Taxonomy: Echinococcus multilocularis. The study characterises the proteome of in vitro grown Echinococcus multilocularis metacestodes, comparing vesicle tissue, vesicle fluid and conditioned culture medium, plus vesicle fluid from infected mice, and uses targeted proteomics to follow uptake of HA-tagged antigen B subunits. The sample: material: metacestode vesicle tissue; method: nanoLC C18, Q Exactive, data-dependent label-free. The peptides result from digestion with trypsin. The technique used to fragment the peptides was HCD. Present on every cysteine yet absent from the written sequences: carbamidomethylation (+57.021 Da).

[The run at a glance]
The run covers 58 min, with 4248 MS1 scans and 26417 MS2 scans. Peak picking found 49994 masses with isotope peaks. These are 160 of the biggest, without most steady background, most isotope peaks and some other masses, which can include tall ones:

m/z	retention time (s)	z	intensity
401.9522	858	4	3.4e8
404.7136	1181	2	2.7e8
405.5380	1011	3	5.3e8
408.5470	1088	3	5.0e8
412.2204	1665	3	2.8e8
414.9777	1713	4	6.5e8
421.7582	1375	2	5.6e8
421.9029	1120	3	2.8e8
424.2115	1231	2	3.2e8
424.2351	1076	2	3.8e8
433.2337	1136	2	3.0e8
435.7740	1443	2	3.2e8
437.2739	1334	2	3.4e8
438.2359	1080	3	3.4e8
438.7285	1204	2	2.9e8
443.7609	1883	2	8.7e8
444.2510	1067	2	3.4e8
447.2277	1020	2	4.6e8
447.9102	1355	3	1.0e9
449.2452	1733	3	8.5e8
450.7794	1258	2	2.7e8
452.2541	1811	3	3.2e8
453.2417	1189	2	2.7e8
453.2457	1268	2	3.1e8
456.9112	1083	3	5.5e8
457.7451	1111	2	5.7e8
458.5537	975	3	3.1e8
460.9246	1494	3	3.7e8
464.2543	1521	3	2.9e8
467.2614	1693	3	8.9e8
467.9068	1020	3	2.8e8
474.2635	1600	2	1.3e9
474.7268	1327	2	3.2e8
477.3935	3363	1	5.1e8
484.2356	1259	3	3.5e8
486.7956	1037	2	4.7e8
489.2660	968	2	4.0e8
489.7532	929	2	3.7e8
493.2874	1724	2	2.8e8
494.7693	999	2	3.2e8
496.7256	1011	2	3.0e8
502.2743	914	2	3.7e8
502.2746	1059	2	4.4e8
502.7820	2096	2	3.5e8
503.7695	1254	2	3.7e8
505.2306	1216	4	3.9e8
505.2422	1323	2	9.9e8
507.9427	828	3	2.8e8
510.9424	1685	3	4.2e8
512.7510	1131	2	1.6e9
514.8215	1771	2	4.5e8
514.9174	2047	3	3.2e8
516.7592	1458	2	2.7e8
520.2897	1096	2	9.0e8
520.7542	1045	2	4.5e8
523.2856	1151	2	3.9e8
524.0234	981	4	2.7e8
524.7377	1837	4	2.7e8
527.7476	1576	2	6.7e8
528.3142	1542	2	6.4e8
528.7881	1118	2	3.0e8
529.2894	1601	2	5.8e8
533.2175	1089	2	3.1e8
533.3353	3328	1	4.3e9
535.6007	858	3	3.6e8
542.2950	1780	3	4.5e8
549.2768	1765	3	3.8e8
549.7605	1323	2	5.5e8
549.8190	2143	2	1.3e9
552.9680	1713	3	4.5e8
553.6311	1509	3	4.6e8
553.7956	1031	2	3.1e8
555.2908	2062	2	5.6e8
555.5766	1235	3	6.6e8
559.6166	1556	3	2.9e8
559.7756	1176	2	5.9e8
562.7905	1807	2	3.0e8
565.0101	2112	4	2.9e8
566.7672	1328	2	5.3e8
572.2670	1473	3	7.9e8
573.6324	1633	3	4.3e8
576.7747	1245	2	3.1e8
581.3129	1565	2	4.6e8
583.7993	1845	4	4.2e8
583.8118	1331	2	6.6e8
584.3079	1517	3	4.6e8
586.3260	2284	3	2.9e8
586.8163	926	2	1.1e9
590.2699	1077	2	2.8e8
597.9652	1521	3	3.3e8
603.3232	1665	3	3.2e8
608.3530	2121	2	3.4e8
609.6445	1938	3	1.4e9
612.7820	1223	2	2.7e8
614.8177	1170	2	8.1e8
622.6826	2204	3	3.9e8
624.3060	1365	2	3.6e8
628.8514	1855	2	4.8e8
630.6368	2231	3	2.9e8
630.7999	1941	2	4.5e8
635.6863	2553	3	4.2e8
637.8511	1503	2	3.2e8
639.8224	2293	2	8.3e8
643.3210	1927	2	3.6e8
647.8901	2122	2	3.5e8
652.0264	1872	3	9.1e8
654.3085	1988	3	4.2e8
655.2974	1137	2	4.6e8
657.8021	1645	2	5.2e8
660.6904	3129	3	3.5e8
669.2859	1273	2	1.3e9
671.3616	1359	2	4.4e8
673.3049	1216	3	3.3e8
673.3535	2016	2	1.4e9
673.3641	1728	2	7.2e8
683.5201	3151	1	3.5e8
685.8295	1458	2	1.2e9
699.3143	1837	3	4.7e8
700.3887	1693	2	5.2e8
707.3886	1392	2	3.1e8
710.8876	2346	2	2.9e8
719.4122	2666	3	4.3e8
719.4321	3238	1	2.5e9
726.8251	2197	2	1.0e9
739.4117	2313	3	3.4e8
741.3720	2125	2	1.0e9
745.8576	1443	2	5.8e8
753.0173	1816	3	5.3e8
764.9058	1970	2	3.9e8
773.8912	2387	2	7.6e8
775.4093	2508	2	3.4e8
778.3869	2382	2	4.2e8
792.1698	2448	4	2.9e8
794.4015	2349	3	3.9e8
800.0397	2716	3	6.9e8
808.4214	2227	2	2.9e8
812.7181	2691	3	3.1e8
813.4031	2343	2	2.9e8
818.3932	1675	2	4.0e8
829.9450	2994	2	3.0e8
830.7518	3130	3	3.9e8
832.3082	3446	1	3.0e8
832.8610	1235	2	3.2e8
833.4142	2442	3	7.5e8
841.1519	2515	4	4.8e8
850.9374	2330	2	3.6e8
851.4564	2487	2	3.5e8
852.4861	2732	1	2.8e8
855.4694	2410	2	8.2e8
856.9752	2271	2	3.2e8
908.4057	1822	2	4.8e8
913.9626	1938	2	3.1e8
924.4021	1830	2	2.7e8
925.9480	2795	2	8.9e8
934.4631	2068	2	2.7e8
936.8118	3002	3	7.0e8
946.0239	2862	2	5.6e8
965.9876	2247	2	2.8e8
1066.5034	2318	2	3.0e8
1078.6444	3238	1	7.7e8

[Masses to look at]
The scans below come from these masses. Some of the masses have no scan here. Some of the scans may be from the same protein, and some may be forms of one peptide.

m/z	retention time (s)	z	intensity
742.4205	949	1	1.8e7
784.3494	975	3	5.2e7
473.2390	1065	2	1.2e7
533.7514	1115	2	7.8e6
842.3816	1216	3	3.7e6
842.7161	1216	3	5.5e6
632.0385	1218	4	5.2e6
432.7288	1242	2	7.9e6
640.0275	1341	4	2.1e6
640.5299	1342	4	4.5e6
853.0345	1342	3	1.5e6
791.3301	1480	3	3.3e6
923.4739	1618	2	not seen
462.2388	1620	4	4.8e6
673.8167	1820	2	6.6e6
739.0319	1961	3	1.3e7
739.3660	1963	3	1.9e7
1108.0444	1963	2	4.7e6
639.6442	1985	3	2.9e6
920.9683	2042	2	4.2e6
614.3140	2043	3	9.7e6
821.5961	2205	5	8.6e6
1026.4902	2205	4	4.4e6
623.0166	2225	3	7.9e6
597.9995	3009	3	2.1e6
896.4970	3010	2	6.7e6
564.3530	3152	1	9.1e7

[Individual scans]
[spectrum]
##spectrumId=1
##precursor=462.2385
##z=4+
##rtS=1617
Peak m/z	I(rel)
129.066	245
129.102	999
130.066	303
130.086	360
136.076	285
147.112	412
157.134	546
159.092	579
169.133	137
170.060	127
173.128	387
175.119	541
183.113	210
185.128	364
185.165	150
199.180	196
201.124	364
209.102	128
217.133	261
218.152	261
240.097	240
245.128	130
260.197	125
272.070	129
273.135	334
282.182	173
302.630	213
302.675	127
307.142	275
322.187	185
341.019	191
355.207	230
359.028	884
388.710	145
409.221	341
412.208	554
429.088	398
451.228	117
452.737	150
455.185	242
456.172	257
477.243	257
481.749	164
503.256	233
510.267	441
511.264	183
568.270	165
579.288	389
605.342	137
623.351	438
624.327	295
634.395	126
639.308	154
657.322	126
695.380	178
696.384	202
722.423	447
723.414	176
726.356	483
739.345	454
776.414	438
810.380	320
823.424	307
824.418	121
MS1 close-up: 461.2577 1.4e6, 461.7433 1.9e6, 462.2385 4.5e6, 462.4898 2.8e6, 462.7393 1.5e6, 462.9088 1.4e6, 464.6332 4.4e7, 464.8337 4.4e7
Shortlist:
#1 QQTDIAINWGGGLHHAK (confidence 0.90)
Protein: histone deacetylase (EmuJ_001102300, A0A087WLN3)
Fragment matches:
  129.102 y1-H2O
  159.092 imm. W
  776.414 y8
  147.112 y1
  201.124 y2-NH3
  130.086 y1-NH3
  218.152 y2
  456.172 b4-NH3
  455.185 b4-H2O
  240.097 b2-NH3
  355.207 y3
  568.270 b5-H2O
  481.749 y9(2+)
  639.308 b6-H2O
  388.710 y8(2+)
  657.322 b6

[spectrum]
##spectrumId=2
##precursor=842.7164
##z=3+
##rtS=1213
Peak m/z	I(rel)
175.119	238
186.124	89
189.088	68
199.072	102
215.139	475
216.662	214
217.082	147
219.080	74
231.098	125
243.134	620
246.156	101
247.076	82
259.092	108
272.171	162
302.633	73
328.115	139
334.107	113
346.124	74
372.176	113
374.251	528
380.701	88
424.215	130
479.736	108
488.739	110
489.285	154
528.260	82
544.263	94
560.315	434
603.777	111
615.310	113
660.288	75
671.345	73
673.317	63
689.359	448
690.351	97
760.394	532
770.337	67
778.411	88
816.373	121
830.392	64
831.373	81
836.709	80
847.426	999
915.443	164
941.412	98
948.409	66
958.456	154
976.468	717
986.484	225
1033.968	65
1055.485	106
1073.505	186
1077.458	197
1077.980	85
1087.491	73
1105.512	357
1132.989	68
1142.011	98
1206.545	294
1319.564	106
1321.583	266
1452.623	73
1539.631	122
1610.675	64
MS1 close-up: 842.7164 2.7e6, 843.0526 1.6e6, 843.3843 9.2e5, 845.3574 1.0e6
Shortlist:
#1 IEESGKGDVASMDTEESAEADKAR isolated at M+1 (confidence 0.99)
Protein: histone deacetylase (EmuJ_001102300, A0A087WLN3)
Fragment matches:
  847.426 y8
  976.468 y9
  243.134 b2
  760.394 y7
  374.251 y3
  215.139 a2
  689.359 y6
  560.315 y5
  1105.512 y10
  1206.545 y11
  1321.583 y12
  175.119 y1
  986.484 b10
  1073.505 b11
  915.443 b9
  489.285 y4
  958.456 y9-H2O
  217.082 int(ES)
  328.115 int(EES-H2O)
  424.215 y8(2+)
  231.098 int(TE)
  816.373 b8
  334.107 int(SMD)
  372.176 b3
  603.777 y11(2+)
  488.739 y9(2+)
  259.092 int(EE)
  479.736 y9-H2O(2+)
  1319.564 b13
  1055.485 b11-H2O
  199.072 int(ES-H2O)
  246.156 y2
  1142.011 y22(2+)
  941.412 y18(2+)
  186.124 int(GK)
  380.701 y7(2+)
  528.260 b11-H2O(2+)
  247.076 int(MD)
  836.709 precursor-NH3(3+)
  660.288 b13(2+)
  346.124 int(EES)
  219.080 int(SM)
  671.345 y6-H2O
  1087.491 y10-H2O
  1452.623 y13
  189.088 int(ES-CO)
  1132.989 y22-H2O(2+)
  770.337 y14(2+)
  1033.968 y20(2+)
  1610.675 y15
  830.392 y8-NH3

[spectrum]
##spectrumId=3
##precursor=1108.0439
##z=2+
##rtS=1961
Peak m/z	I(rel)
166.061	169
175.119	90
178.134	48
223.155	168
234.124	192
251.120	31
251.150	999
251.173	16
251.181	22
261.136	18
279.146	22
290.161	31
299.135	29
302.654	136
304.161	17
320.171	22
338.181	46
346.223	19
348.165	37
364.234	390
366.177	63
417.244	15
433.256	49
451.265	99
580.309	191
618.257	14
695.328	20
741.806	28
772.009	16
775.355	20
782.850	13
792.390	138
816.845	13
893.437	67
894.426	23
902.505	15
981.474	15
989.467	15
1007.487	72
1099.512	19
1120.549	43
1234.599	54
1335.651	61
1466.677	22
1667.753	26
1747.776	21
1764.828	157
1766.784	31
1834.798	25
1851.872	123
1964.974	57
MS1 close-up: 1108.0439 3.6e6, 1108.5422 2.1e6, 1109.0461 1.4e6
Shortlist:
#1 LHISPSNMTNLNTPDYIER (confidence 0.99)
Protein: histone deacetylase (EmuJ_001102300, A0A087WLN3)
Fragment matches:
  251.150 b2
  364.234 b3
  580.309 y4
  223.155 a2
  1764.828 y15
  792.390 y6
  1851.872 y16
  451.265 b4
  175.119 y1
  1007.487 y8
  893.437 y7
  1335.651 y11
  1964.974 y17
  1234.599 y10
  433.256 b4-H2O
  338.181 int(HIS)
  1120.549 y9
  299.135 int(PSN)
  1667.753 y14
  1834.798 y16-NH3
  1466.677 y12
  320.171 int(HIS-H2O)
  1747.776 y15-NH3
  775.355 y6-NH3
  695.328 y5
  1099.512 precursor-NH3(2+)
  346.223 b3-H2O
  304.161 y2
  417.244 y3
  981.474 b9
  989.467 y8-H2O

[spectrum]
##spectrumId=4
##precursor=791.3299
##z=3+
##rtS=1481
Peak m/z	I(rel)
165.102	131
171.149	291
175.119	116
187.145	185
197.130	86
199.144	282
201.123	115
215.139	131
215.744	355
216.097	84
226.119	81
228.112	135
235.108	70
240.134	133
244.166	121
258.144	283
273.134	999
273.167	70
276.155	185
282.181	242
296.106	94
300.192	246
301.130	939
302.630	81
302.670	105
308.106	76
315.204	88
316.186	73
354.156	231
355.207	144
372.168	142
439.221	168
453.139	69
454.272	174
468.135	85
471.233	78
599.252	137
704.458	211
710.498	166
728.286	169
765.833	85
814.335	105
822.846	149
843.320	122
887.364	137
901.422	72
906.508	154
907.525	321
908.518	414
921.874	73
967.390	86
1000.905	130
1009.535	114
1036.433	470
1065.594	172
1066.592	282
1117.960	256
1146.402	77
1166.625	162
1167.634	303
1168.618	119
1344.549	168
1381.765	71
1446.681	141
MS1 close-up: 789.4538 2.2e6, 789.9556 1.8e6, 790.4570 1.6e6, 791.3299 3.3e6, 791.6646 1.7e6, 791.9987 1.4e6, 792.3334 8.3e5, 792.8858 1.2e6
Shortlist:
#1 HYAVNCPLRDGMDDECYEK (confidence 0.99)
Protein: histone deacetylase (EmuJ_001102300, A0A087WLN3)
Fragment matches:
  273.134 a2
  301.130 b2
  1036.433 y17(2+)
  258.144 y2-H2O
  1117.960 y18(2+)
  354.156 b3-H2O
  276.155 y2
  728.286 y5
  439.221 y3
  822.846 b14(2+)
  372.168 b3
  887.364 b15(2+)
  599.252 y4
  1000.905 y16(2+)
  843.320 y6
  814.335 y13(2+)
  967.390 b16(2+)
  471.233 b4
  1146.402 y9
  235.108 int(YA)

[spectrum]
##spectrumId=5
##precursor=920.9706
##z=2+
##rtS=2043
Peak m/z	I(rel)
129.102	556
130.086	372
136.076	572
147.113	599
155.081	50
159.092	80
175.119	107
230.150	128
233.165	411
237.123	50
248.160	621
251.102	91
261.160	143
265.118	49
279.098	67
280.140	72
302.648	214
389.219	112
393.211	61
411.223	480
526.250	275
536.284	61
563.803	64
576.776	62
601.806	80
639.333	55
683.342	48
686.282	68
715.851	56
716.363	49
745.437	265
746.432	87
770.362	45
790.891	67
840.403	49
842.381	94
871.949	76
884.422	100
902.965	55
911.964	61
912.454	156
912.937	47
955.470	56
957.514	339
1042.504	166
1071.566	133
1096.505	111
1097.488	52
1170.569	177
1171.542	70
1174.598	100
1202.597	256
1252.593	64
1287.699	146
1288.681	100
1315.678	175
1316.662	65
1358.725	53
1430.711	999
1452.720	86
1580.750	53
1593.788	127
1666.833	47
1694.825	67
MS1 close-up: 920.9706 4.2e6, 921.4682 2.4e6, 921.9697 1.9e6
Shortlist:
#1 FLQSIRPDNMLDYTK (confidence 0.99)
Protein: histone deacetylase (EmuJ_001102300, A0A087WLN3)
Fragment matches:
  1430.711 b12
  248.160 y2
  147.113 y1
  136.076 imm. Y
  129.102 y1-H2O
  411.223 y3
  233.165 a2
  130.086 y1-NH3
  957.514 b8
  526.250 y4
  745.437 b6
  1202.597 b10
  1315.678 b11
  912.454 precursor-NH3(2+)
  261.160 b2
  1071.566 b9
  230.150 y2-H2O
  1593.788 b13
  389.219 b3
  1096.505 y9
  1174.598 a10
  884.422 y7
  251.102 int(DY-CO)
  1452.720 y12
  601.806 b10(2+)
  686.282 int(PDNMLD)
  1694.825 b14
  790.891 y13(2+)
  279.098 int(DY)
  1252.593 y10
  536.284 b9(2+)
  393.211 y3-H2O
  911.964 precursor-H2O(2+)
  715.851 b12(2+)
  639.333 y5
  1580.750 y13
  237.123 int(YT-CO)
  265.118 int(YT)
  683.342 y11(2+)
  1666.833 a14
  770.362 y6

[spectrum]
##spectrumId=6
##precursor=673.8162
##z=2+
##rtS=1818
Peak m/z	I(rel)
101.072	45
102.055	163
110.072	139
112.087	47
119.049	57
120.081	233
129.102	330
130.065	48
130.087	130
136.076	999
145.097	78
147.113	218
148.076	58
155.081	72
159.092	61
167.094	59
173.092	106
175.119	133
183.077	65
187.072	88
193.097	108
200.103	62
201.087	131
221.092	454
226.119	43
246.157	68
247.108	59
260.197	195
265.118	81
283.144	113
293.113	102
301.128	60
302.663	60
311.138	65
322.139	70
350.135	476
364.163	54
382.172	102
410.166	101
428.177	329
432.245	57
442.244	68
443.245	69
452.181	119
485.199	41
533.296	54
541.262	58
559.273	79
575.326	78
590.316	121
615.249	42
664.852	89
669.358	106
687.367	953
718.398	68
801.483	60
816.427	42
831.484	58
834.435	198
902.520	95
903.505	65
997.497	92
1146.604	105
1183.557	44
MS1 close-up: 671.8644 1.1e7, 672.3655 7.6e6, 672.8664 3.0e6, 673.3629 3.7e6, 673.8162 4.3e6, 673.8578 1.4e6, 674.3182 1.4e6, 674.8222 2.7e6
Shortlist:
#1 YGEYFPGTGDLK (confidence 0.99)
Protein: histone deacetylase (EmuJ_001102300, A0A087WLN3)
Fragment matches:
  136.076 imm. Y
  687.367 y7
  350.135 b3
  221.092 b2
  129.102 y1-H2O
  428.177 int(PGTGD)
  120.081 imm. F
  147.113 y1
  834.435 y8
  260.197 y2
  102.055 imm. E
  130.087 y1-NH3
  590.316 y6
  283.144 int(YF-CO)
  193.097 a2
  669.358 y7-H2O
  293.113 int(EY)
  997.497 y9
  187.072 int(GE)
  265.118 int(EY-CO)
  155.081 int(PG)
  322.139 a3
  311.138 int(YF)
  541.262 int(PGTGDL)
  432.245 y4
  533.296 y5
  1183.557 y11
  816.427 y8-H2O

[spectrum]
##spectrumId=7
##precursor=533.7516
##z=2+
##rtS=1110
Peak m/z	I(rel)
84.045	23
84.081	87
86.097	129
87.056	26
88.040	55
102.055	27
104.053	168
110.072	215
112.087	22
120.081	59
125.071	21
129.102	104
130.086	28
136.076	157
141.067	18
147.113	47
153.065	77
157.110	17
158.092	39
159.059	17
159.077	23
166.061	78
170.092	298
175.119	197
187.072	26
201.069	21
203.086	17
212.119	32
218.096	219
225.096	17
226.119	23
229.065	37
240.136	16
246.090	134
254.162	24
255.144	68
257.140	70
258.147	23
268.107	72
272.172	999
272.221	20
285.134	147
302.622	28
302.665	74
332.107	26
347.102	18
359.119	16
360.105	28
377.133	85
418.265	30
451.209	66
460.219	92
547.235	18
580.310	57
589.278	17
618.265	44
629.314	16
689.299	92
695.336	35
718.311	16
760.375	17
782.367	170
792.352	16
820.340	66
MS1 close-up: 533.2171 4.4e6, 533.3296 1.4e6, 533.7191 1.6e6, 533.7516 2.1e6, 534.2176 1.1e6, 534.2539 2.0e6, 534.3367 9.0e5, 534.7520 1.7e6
Shortlist:
#1 FHSDEYIR (confidence 0.99)
Protein: histone deacetylase (EmuJ_001102300, A0A087WLN3)
Fragment matches:
  110.072 imm. H
  175.119 y1
  782.367 y6
  136.076 imm. Y
  285.134 b2
  86.097 imm. L/I
  460.219 y7(2+)
  257.140 a2
  451.209 y7-H2O(2+)
  120.081 imm. F
  580.310 y4
  88.040 imm. D
  158.092 y1-NH3
  695.336 y5
  102.055 imm. E
  332.107 int(SDE)
  84.045 imm. E-H2O
  112.087 imm. R-NH3
  157.110 y1-H2O
Looks chimeric with: NMMAACDPR, charge 2, m/z 533.22; its peaks: b2 246.090, y2 272.172, b3 377.133, y5 618.265, y6 689.299, y7 820.340

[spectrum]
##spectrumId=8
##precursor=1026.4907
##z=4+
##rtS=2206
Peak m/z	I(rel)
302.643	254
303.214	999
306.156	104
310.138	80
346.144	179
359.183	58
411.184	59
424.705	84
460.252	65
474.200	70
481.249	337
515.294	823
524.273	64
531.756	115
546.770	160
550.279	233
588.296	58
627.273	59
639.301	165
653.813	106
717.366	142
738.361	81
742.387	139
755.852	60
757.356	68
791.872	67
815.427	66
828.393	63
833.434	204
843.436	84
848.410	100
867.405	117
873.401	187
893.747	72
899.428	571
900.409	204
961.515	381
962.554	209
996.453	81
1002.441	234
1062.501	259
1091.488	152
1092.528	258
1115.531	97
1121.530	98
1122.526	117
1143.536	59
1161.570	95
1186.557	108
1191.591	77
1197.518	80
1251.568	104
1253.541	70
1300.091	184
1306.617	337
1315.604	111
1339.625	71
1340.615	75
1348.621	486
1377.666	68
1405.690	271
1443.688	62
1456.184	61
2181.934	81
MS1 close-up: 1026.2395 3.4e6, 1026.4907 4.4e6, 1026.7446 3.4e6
Shortlist:
#1 MLPHAPSVQMVDVPPDTIDVEEQEKEAIENEDPDKR isolated at M+2 (confidence 0.99)
Protein: histone deacetylase (EmuJ_001102300, A0A087WLN3)
Fragment matches:
  303.214 y2
  515.294 y4
  899.428 y23(3+)
  1348.621 y23(2+)
  481.249 b9(2+)
  1306.617 b12
  1405.690 b13
  1092.528 b10
  1002.441 y8
  550.279 b5
  833.434 b8
  873.401 y7
  1300.091 y22(2+)
  346.144 int(MVD)
  546.770 b10(2+)
  1315.604 y11
  1186.557 y10
  653.813 b12(2+)
  306.156 int(PHA)
  1251.568 y21(2+)
  1115.531 y9
  310.138 int(PPD)
  1191.591 b11
  1339.625 y23-H2O(2+)
  474.200 int(QMVD)
  791.872 b15-NH3(2+)
  815.427 b8-H2O
  1443.688 y12
  1143.536 y19(2+)
  411.184 int(PPDT)

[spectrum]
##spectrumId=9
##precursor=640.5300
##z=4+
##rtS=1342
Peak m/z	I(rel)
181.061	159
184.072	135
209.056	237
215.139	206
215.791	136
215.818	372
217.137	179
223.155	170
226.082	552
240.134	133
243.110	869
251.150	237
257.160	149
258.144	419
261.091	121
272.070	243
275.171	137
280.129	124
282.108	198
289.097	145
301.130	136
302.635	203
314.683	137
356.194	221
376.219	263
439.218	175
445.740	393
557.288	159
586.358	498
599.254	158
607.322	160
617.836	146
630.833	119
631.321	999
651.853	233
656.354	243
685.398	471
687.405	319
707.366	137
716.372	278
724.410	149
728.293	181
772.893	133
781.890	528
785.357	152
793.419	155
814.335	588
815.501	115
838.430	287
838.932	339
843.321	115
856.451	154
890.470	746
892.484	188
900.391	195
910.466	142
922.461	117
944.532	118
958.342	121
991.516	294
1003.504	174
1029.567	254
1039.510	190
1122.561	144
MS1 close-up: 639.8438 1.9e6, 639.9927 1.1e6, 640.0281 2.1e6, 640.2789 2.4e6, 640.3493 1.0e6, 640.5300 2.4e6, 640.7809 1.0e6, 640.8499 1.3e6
Shortlist:
#1 GKHYAVNCPLRDGMDDECYEK isolated at M+2 (confidence 0.90)
Protein: histone deacetylase (EmuJ_001102300, A0A087WLN3)
Fragment matches:
  814.335 y13(2+)
  258.144 y2-H2O
  656.354 b6
  728.293 y5
  439.218 y3
  557.288 b5
  599.254 y4
  1122.561 b10-H2O
  958.342 y7
  843.321 y6

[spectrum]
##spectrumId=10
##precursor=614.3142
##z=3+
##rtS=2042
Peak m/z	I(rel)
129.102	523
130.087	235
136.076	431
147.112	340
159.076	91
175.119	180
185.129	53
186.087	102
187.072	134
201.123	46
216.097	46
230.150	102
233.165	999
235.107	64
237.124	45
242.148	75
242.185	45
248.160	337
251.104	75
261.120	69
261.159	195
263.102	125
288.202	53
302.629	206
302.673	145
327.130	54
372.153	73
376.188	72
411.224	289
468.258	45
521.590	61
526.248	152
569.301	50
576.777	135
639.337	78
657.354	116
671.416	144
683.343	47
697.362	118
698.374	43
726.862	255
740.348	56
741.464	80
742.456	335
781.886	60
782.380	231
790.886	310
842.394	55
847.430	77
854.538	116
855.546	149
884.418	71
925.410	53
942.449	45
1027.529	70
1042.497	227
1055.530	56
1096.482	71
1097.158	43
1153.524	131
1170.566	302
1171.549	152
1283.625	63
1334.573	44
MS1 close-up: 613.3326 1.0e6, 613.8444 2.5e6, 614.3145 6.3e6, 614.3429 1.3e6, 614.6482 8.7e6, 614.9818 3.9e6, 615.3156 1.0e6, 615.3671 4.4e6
The same neutral mass as scan 5, in a different charge state and at about the same time. Recurring here: that scan's y2, y3, y4, y5, y7, y9, y11(2+) and y13(2+).
Shortlist:
#1 FLQSIRPDNMLDYTK (confidence 0.99)
Protein: histone deacetylase (EmuJ_001102300, A0A087WLN3)
Fragment matches:
  233.165 a2
  129.102 y1-H2O
  136.076 imm. Y
  147.112 y1
  248.160 y2
  790.886 y13(2+)
  411.224 y3
  726.862 y12(2+)
  130.087 y1-NH3
  782.380 y13-NH3(2+)
  261.159 b2
  526.248 y4
  230.150 y2-H2O
  639.337 y5
  847.430 y14(2+)
  242.148 int(LQ)
  884.418 y7
  1096.482 y9
  781.886 y13-H2O(2+)
  327.130 int(PDN)
  683.343 y11(2+)
  216.097 int(QS)
  201.123 int(SI)

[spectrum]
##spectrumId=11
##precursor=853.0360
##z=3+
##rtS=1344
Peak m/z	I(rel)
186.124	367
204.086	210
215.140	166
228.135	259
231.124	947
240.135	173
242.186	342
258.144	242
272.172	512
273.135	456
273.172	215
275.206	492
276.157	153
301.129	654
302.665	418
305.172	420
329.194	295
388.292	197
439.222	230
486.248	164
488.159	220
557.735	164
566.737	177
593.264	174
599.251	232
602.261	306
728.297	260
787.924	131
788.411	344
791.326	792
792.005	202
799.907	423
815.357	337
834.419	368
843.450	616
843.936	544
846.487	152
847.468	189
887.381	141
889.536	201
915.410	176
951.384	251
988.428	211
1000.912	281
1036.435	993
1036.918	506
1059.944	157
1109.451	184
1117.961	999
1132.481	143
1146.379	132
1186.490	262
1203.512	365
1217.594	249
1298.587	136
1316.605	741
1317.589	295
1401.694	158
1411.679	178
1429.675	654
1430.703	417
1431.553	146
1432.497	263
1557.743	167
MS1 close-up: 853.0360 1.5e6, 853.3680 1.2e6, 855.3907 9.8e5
Compared with scan 4, this peptide measures about 185.12 Da heavier. Shared peaks include scan 4's y2, y3, y4, y5, y16(2+), y17(2+) and y18(2+). Moved by the same mass, divided by the ion's charge: scan 4's b2 to 486.248 (b4 here), b14(2+) to 915.410 (b16(2+) here), b16(2+) to 1059.944 (b18(2+) here).
Shortlist:
#1 GKHYAVNCPLRDGMDDECYEK (confidence 0.99)
Protein: histone deacetylase (EmuJ_001102300, A0A087WLN3)
Fragment matches:
  1117.961 y18(2+)
  1036.435 y17(2+)
  791.326 y19(3+)
  305.172 b3-H2O
  186.124 b2
  1000.912 y16(2+)
  1186.490 y19(2+)
  728.297 y5
  951.384 y15(2+)
  258.144 y2-H2O
  599.251 y4
  439.222 y3
  1109.451 y18-NH3(2+)
  1411.679 b12
  915.410 b16(2+)
  486.248 b4
  1059.944 b18(2+)
  276.157 y2
  1132.481 b19-H2O(2+)

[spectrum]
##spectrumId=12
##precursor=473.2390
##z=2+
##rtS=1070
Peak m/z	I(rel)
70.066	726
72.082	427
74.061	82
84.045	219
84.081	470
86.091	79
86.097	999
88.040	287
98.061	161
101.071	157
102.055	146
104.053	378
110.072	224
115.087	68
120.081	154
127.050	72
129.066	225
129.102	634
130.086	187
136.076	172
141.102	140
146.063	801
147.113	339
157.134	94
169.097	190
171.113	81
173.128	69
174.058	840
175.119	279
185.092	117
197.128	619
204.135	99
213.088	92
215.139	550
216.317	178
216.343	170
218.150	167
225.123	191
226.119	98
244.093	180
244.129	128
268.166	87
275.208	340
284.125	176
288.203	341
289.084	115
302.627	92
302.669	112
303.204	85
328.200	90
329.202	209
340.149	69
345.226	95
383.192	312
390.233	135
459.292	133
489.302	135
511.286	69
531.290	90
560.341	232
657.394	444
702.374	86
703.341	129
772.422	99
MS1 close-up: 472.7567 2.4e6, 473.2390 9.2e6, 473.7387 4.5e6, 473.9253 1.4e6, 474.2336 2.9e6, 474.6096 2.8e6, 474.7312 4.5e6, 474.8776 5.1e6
Shortlist:
#1 [+42.0106]-MDPAVDKK (confidence 0.99)
Protein: histone deacetylase (EmuJ_001102300, A0A087WLN3)
Fragment matches:
  174.058 b1
  146.063 a1
  70.066 imm. P
  129.102 y1-H2O
  84.081 imm. K-NH3
  657.394 y6
  72.082 imm. V
  104.053 imm. M
  275.208 y2
  147.113 y1
  383.192 int(DPAV)
  88.040 imm. D
  560.341 y5
  329.202 y6(2+)
  130.086 y1-NH3
  284.125 int(DPA)
  489.302 y4
  390.233 y3
  289.084 b2
  772.422 y7
  268.166 int(PAV)
  511.286 int(PAVDK)

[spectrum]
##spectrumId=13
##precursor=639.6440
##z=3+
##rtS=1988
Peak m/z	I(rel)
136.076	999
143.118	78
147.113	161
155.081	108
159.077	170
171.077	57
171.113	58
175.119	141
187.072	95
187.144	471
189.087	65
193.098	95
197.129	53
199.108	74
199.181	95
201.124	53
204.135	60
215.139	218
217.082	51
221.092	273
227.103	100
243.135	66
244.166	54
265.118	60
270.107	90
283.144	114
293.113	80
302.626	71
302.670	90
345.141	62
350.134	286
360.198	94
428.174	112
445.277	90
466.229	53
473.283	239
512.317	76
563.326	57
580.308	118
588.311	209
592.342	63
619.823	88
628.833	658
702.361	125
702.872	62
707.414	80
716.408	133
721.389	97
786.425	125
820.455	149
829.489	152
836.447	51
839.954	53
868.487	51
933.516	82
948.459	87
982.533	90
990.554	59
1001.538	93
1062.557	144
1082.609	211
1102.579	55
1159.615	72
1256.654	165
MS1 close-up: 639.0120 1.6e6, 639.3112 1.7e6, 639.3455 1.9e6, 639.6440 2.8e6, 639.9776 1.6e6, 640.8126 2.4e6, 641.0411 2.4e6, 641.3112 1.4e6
Shortlist:
#1 YGEYFPGTGDLKDIGAGR isolated at M+1 (confidence 0.99)
Protein: histone deacetylase (EmuJ_001102300, A0A087WLN3)
Fragment matches:
  136.076 imm. Y
  628.833 y13(2+)
  350.134 b3
  221.092 b2
  473.283 y5
  588.311 y6
  159.077 int(GT)
  1256.654 y13
  829.489 y8
  175.119 y1
  716.408 y7
  702.361 y14(2+)
  580.308 y12(2+)
  155.081 int(PG)
  187.072 int(GE)
  193.098 a2
  360.198 y4
  1001.538 y10
  619.823 y13-H2O(2+)
  293.113 int(EY)
  143.118 int(IG-CO)
  1159.615 y12
  265.118 int(EY-CO)
  171.113 int(IG)
  1102.579 y11

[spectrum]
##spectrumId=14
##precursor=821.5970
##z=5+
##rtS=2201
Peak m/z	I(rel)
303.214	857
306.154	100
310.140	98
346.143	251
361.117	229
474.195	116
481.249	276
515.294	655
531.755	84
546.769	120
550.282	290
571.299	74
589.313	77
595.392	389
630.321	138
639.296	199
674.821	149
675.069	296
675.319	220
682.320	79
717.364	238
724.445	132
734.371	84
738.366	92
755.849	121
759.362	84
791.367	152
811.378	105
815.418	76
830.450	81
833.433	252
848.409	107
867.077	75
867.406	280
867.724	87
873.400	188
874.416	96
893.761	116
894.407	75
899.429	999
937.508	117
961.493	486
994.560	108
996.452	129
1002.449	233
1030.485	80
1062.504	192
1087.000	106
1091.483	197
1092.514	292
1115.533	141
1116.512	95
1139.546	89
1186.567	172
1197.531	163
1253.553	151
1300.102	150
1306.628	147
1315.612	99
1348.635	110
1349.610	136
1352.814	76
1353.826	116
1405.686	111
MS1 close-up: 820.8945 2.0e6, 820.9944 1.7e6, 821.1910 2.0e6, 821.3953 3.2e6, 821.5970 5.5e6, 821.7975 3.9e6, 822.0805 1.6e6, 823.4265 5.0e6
Shortlist:
#1 MLPHAPSVQMVDVPPDTIDVEEQEKEAIENEDPDKR isolated at M+3 (confidence 0.99)
Protein: histone deacetylase (EmuJ_001102300, A0A087WLN3)
Fragment matches:
  899.429 y23(3+)
  303.214 y2
  515.294 y4
  961.493 b9
  550.282 b5
  867.406 y22(3+) iso1
  481.249 b9(2+)
  833.433 b8
  346.143 int(MVD)
  1002.449 y8
  639.296 int(PPDTID)
  873.400 y7
  1186.567 y10
  1300.102 y22(2+)
  1306.628 b12
  1115.533 y9
  630.321 y5
  546.769 b10(2+)
  1405.686 b13
  1348.635 y23(2+)
  1087.000 y18(2+)
  306.154 int(PHA)
  1315.612 y11
  310.140 int(PPD)
  734.371 b7
  759.362 y6
  589.313 int(PHAPSV)
  815.418 b8-H2O
  867.077 y22(3+)

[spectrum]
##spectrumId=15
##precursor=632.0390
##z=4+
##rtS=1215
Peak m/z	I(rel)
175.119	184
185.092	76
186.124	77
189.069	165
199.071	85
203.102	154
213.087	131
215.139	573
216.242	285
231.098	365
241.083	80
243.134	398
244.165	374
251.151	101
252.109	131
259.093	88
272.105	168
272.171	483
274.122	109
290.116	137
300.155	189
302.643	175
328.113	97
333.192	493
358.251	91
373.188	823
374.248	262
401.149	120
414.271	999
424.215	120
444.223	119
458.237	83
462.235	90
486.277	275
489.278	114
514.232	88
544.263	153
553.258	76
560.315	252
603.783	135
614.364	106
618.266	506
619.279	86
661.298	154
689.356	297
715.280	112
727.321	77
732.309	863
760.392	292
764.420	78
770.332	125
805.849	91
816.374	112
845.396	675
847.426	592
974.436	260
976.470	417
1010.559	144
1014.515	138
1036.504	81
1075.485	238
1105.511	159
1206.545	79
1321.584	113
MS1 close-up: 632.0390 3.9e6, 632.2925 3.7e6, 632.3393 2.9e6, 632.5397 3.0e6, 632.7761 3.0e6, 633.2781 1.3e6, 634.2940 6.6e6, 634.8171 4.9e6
Shortlist:
#1 IEESGKGDVASMDTEESAEADKAR (confidence 0.99)
Protein: histone deacetylase (EmuJ_001102300, A0A087WLN3)
Fragment matches:
  847.426 y8
  215.139 a2
  976.470 y9
  243.134 b2
  689.356 y6
  760.392 y7
  374.248 y3
  560.315 y5
  175.119 y1
  272.105 int(ASM-H2O)
  1105.511 y10
  661.298 y12(2+)
  290.116 int(ASM)
  603.783 y11(2+)
  770.332 y14(2+)
  424.215 y8(2+)
  489.278 y4
  1321.584 y12
  816.374 b8
  805.849 y15(2+)
  553.258 y10(2+)

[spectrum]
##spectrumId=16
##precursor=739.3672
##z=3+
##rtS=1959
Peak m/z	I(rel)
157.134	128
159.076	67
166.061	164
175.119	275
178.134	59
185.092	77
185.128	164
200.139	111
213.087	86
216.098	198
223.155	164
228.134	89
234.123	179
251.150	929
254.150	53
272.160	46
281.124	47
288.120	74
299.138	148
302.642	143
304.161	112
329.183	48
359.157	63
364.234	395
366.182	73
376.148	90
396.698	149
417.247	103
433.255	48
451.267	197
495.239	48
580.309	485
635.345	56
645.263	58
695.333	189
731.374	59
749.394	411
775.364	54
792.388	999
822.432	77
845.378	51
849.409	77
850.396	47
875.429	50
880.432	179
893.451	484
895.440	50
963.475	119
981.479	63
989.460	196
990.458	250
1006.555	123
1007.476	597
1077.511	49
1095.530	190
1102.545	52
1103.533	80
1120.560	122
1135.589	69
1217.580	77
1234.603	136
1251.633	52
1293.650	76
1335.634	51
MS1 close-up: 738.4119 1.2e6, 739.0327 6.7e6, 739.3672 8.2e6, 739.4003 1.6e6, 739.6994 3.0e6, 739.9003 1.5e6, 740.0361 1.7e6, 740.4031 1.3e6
Shortlist:
#1 LHISPSNMTNLNTPDYIER isolated at M+1 (confidence 0.99)
Protein: histone deacetylase (EmuJ_001102300, A0A087WLN3)
Fragment matches:
  792.388 y6
  251.150 b2
  1007.476 y8
  580.309 y4
  749.394 b7
  364.234 b3
  175.119 y1
  990.458 y8-NH3
  216.098 int(TN)
  451.267 b4
  989.460 y8-H2O
  1095.530 b10
  695.333 y5
  880.432 b8
  223.155 a2
  396.698 y6(2+)
  1234.603 y10
  1120.560 y9
  963.475 b9-H2O
  304.161 y2
  200.139 int(NL-CO)
  417.247 y3
  376.148 int(PDY)
  228.134 int(NL)
  213.087 int(PD)
  1103.533 y9-NH3
  185.092 int(SP)
  1217.580 y10-NH3
  981.479 b9
  731.374 b7-H2O
  645.263 int(PSNMTN)
  635.345 b6
  775.364 y6-NH3
  1102.545 y9-H2O
  875.429 y7-H2O
  1077.511 b10-H2O
  495.239 y8-H2O(2+)
  329.183 int(TNL)
  433.255 b4-H2O

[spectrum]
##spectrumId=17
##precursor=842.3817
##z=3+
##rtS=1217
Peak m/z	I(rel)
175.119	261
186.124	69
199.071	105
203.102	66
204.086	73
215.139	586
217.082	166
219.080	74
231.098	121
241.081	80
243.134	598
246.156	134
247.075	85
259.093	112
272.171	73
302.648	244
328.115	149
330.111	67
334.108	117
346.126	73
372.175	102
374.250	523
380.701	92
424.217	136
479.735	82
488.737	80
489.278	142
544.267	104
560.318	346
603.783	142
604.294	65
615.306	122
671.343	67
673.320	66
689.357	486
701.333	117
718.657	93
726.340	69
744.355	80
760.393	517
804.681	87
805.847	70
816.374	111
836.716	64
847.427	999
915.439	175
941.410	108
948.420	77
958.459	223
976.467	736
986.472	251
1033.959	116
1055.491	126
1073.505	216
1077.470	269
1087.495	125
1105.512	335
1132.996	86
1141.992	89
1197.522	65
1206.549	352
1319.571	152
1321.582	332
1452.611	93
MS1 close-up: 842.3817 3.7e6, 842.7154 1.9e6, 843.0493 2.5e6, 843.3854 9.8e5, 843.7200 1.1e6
Same neutral mass as scan 15, at another charge and at about the same time. Shared peaks include that scan's y7, y8, y8(2+), y9, y10, y11(2+), y12 and y15(2+).
Shortlist:
#1 IEESGKGDVASMDTEESAEADKAR (confidence 0.99)
Protein: histone deacetylase (EmuJ_001102300, A0A087WLN3)
Fragment matches:
  847.427 y8
  976.467 y9
  243.134 b2
  215.139 a2
  374.250 y3
  760.393 y7
  689.357 y6
  1206.549 y11
  560.318 y5
  1105.512 y10
  1321.582 y12
  1077.470 y21(2+)
  175.119 y1
  986.472 b10
  958.459 y9-H2O
  1073.505 b11
  915.439 b9
  217.082 int(ES)
  1319.571 b13
  328.115 int(EES-H2O)
  489.278 y4
  603.783 y11(2+)
  424.217 y8(2+)
  246.156 y2
  1055.491 b11-H2O
  1087.495 y10-H2O
  231.098 int(TE)
  701.333 b7
  334.108 int(SMD)
  1033.959 y20(2+)
  259.093 int(EE)
  816.374 b8
  941.410 y18(2+)
  199.071 int(ES-H2O)
  372.175 b3
  718.657 y21(3+)
  1452.611 y13
  380.701 y7(2+)
  1141.992 y22(2+)
  804.681 y23(3+)
  1132.996 y22-H2O(2+)
  247.075 int(MD)
  479.735 y9-H2O(2+)
  241.081 int(EE-H2O)
  488.737 y9(2+)
  219.080 int(SM)
  346.126 int(EES)
  805.847 y15(2+)
  186.124 int(GK)
  671.343 y6-H2O
  203.102 int(TE-CO)
  1197.522 y23-H2O(2+)
  836.716 precursor-NH3(3+)

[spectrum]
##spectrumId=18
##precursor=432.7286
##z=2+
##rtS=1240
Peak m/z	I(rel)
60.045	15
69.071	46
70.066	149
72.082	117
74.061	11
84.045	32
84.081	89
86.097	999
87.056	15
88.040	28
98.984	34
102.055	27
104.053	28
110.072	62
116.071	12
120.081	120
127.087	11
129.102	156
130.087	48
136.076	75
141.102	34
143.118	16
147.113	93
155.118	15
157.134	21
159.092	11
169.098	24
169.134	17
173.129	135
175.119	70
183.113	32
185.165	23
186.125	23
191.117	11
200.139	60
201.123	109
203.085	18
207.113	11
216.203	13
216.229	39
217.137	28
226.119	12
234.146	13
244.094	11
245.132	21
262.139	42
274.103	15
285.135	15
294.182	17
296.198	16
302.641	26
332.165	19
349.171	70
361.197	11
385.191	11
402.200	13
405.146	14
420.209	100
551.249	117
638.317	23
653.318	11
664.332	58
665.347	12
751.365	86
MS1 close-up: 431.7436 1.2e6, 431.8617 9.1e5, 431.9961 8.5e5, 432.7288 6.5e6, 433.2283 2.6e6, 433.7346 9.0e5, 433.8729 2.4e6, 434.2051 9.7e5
Shortlist:
#1 ISIMASDK (confidence 0.99)
Protein: histone deacetylase (EmuJ_001102300, A0A087WLN3)
Fragment matches:
  86.097 imm. L/I
  129.102 y1-H2O
  173.129 a2
  551.249 y5
  201.123 b2
  420.209 y4
  147.113 y1
  84.081 imm. K-NH3
  751.365 y7
  349.171 y3
  664.332 y6
  130.087 y1-NH3
  262.139 y2
  183.113 b2-H2O
  88.040 imm. D
  217.137 int(IM-CO)
  104.053 imm. M
  245.132 int(IM)
  332.165 int(SIM)
  203.085 int(MA)
  296.198 b3-H2O
  274.103 int(ASD)
  60.045 imm. S
  405.146 int(MASD)
  402.200 y4-H2O

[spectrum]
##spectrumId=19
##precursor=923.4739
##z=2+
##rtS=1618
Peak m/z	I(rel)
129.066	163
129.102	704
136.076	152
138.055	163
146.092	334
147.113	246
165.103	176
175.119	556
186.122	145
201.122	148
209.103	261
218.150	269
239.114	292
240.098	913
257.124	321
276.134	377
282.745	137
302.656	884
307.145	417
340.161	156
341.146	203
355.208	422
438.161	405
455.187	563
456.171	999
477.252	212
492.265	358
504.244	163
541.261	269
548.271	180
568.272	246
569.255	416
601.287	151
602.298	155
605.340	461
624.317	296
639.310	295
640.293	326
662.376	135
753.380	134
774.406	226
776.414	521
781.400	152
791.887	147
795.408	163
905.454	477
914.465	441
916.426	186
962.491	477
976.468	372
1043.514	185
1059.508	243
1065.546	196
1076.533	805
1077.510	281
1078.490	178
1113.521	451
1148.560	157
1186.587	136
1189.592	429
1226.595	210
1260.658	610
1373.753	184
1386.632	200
Same neutral mass as scan 1, in a different charge state and at about the same time. Shared peaks include that scan's y1, y2, y3 and y8.
Shortlist:
#1 QQTDIAINWGGGLHHAK (confidence 0.99)
Protein: histone deacetylase (EmuJ_001102300, A0A087WLN3)
Fragment matches:
  456.171 b4-NH3
  240.098 b2-NH3
  1076.533 y10
  129.102 y1-H2O
  1260.658 y12
  455.187 b4-H2O
  776.414 y8
  962.491 y9
  914.465 precursor-H2O(2+)
  355.208 y3
  569.255 b5-NH3
  492.265 y4
  640.293 b6-NH3
  257.124 b2
  639.310 b6-H2O
  239.114 b2-H2O
  218.150 y2
  209.103 int(HA)
  147.113 y1
  568.272 b5-H2O
  1059.508 y10-NH3
  341.146 b3-NH3
  1373.753 y13
  795.408 y15(2+)
  340.161 b3-H2O
  201.122 y2-NH3
  662.376 y6
  753.380 b7-NH3
Looks chimeric with: FQVSCIHSDLTQEQR, charge 2, m/z 924.44; its peaks: y1 175.119, b2 276.134, y6 774.406, y8 976.468, y9 1113.521, y11 1386.632

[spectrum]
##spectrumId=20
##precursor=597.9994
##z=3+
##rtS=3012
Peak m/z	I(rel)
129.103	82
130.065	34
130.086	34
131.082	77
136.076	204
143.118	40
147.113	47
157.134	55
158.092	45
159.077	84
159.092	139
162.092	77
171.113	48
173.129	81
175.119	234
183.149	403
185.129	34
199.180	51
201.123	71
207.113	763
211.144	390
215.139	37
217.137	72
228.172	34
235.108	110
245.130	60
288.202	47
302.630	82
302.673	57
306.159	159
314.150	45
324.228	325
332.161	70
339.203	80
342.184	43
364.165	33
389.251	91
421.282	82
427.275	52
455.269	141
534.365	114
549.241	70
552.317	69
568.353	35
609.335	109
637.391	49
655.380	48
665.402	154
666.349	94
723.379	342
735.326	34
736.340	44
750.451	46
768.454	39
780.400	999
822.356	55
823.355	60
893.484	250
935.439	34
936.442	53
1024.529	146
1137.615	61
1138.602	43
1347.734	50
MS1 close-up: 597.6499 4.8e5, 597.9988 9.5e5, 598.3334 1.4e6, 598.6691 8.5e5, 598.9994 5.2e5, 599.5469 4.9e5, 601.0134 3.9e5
Shortlist:
#1 SFPIPLLMLGGGGYTIR (confidence 0.99)
Protein: histone deacetylase (EmuJ_001102300, A0A087WLN3)
Fragment matches:
  780.400 y8
  207.113 a2
  183.149 int(PI-CO)
  211.144 int(PI)
  723.379 y7
  324.228 int(IPL)
  893.484 y9
  175.119 y1
  136.076 imm. Y
  665.402 int(PIPLLM)
  1024.529 y10
  455.269 int(FPIP)
  534.365 int(PIPLL)
  235.108 b2
  609.335 y5
  666.349 y6
  389.251 y3
  421.282 int(PIPL)
  332.161 b3
  552.317 y4
  1137.615 y11
  245.130 int(FP)
  1347.734 y13
  655.380 b6
  171.113 int(LG)
  288.202 y2
  750.451 b7-H2O
  158.092 y1-NH3
  314.150 b3-H2O
  143.118 int(LG-CO)
  215.139 int(TI)
  568.353 int(PLLML)

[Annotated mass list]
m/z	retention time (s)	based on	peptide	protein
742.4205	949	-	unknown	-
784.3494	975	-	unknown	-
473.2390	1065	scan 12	[+42.0106]-MDPAVDKK	histone deacetylase (A0A087WLN3)
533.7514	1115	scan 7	FHSDEYIR	histone deacetylase (A0A087WLN3)
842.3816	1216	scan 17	IEESGKGDVASMDTEESAEADKAR	histone deacetylase (A0A087WLN3)
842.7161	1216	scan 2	IEESGKGDVASMDTEESAEADKAR isolated at M+1	histone deacetylase (A0A087WLN3)
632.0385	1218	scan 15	IEESGKGDVASMDTEESAEADKAR	histone deacetylase (A0A087WLN3)
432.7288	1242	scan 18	ISIMASDK	histone deacetylase (A0A087WLN3)
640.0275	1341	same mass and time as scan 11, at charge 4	GKHYAVNCPLRDGMDDECYEK	histone deacetylase (A0A087WLN3)
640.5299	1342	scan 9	GKHYAVNCPLRDGMDDECYEK isolated at M+2	histone deacetylase (A0A087WLN3)
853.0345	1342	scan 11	GKHYAVNCPLRDGMDDECYEK	histone deacetylase (A0A087WLN3)
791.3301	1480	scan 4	HYAVNCPLRDGMDDECYEK	histone deacetylase (A0A087WLN3)
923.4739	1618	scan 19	QQTDIAINWGGGLHHAK	histone deacetylase (A0A087WLN3)
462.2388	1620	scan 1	QQTDIAINWGGGLHHAK	histone deacetylase (A0A087WLN3)
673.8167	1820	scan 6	YGEYFPGTGDLK	histone deacetylase (A0A087WLN3)
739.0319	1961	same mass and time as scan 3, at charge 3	LHISPSNMTNLNTPDYIER	histone deacetylase (A0A087WLN3)
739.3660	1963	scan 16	LHISPSNMTNLNTPDYIER isolated at M+1	histone deacetylase (A0A087WLN3)
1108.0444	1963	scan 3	LHISPSNMTNLNTPDYIER	histone deacetylase (A0A087WLN3)
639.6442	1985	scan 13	YGEYFPGTGDLKDIGAGR isolated at M+1	histone deacetylase (A0A087WLN3)
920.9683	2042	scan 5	FLQSIRPDNMLDYTK	histone deacetylase (A0A087WLN3)
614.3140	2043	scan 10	FLQSIRPDNMLDYTK	histone deacetylase (A0A087WLN3)
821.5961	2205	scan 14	MLPHAPSVQMVDVPPDTIDVEEQEKEAIENEDPDKR isolated at M+3	histone deacetylase (A0A087WLN3)
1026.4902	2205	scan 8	MLPHAPSVQMVDVPPDTIDVEEQEKEAIENEDPDKR isolated at M+2	histone deacetylase (A0A087WLN3)
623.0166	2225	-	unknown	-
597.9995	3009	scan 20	SFPIPLLMLGGGGYTIR	histone deacetylase (A0A087WLN3)
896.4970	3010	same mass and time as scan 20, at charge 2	SFPIPLLMLGGGGYTIR	histone deacetylase (A0A087WLN3)
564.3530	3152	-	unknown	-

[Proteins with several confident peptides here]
- Scans 1, 2, 3, 4, 5, 6, 7, 8, 9, 10, 11, 12, 13, 14, 15, 16, 17, 18, 19 and 20: 13 peptides of histone deacetylase (EmuJ_001102300, A0A087WLN3). These scans cover residues 1-8, 65-87, 125-141, 199-237, 288-304, 341-359, 370-413 and 457-480 of its 555 residues.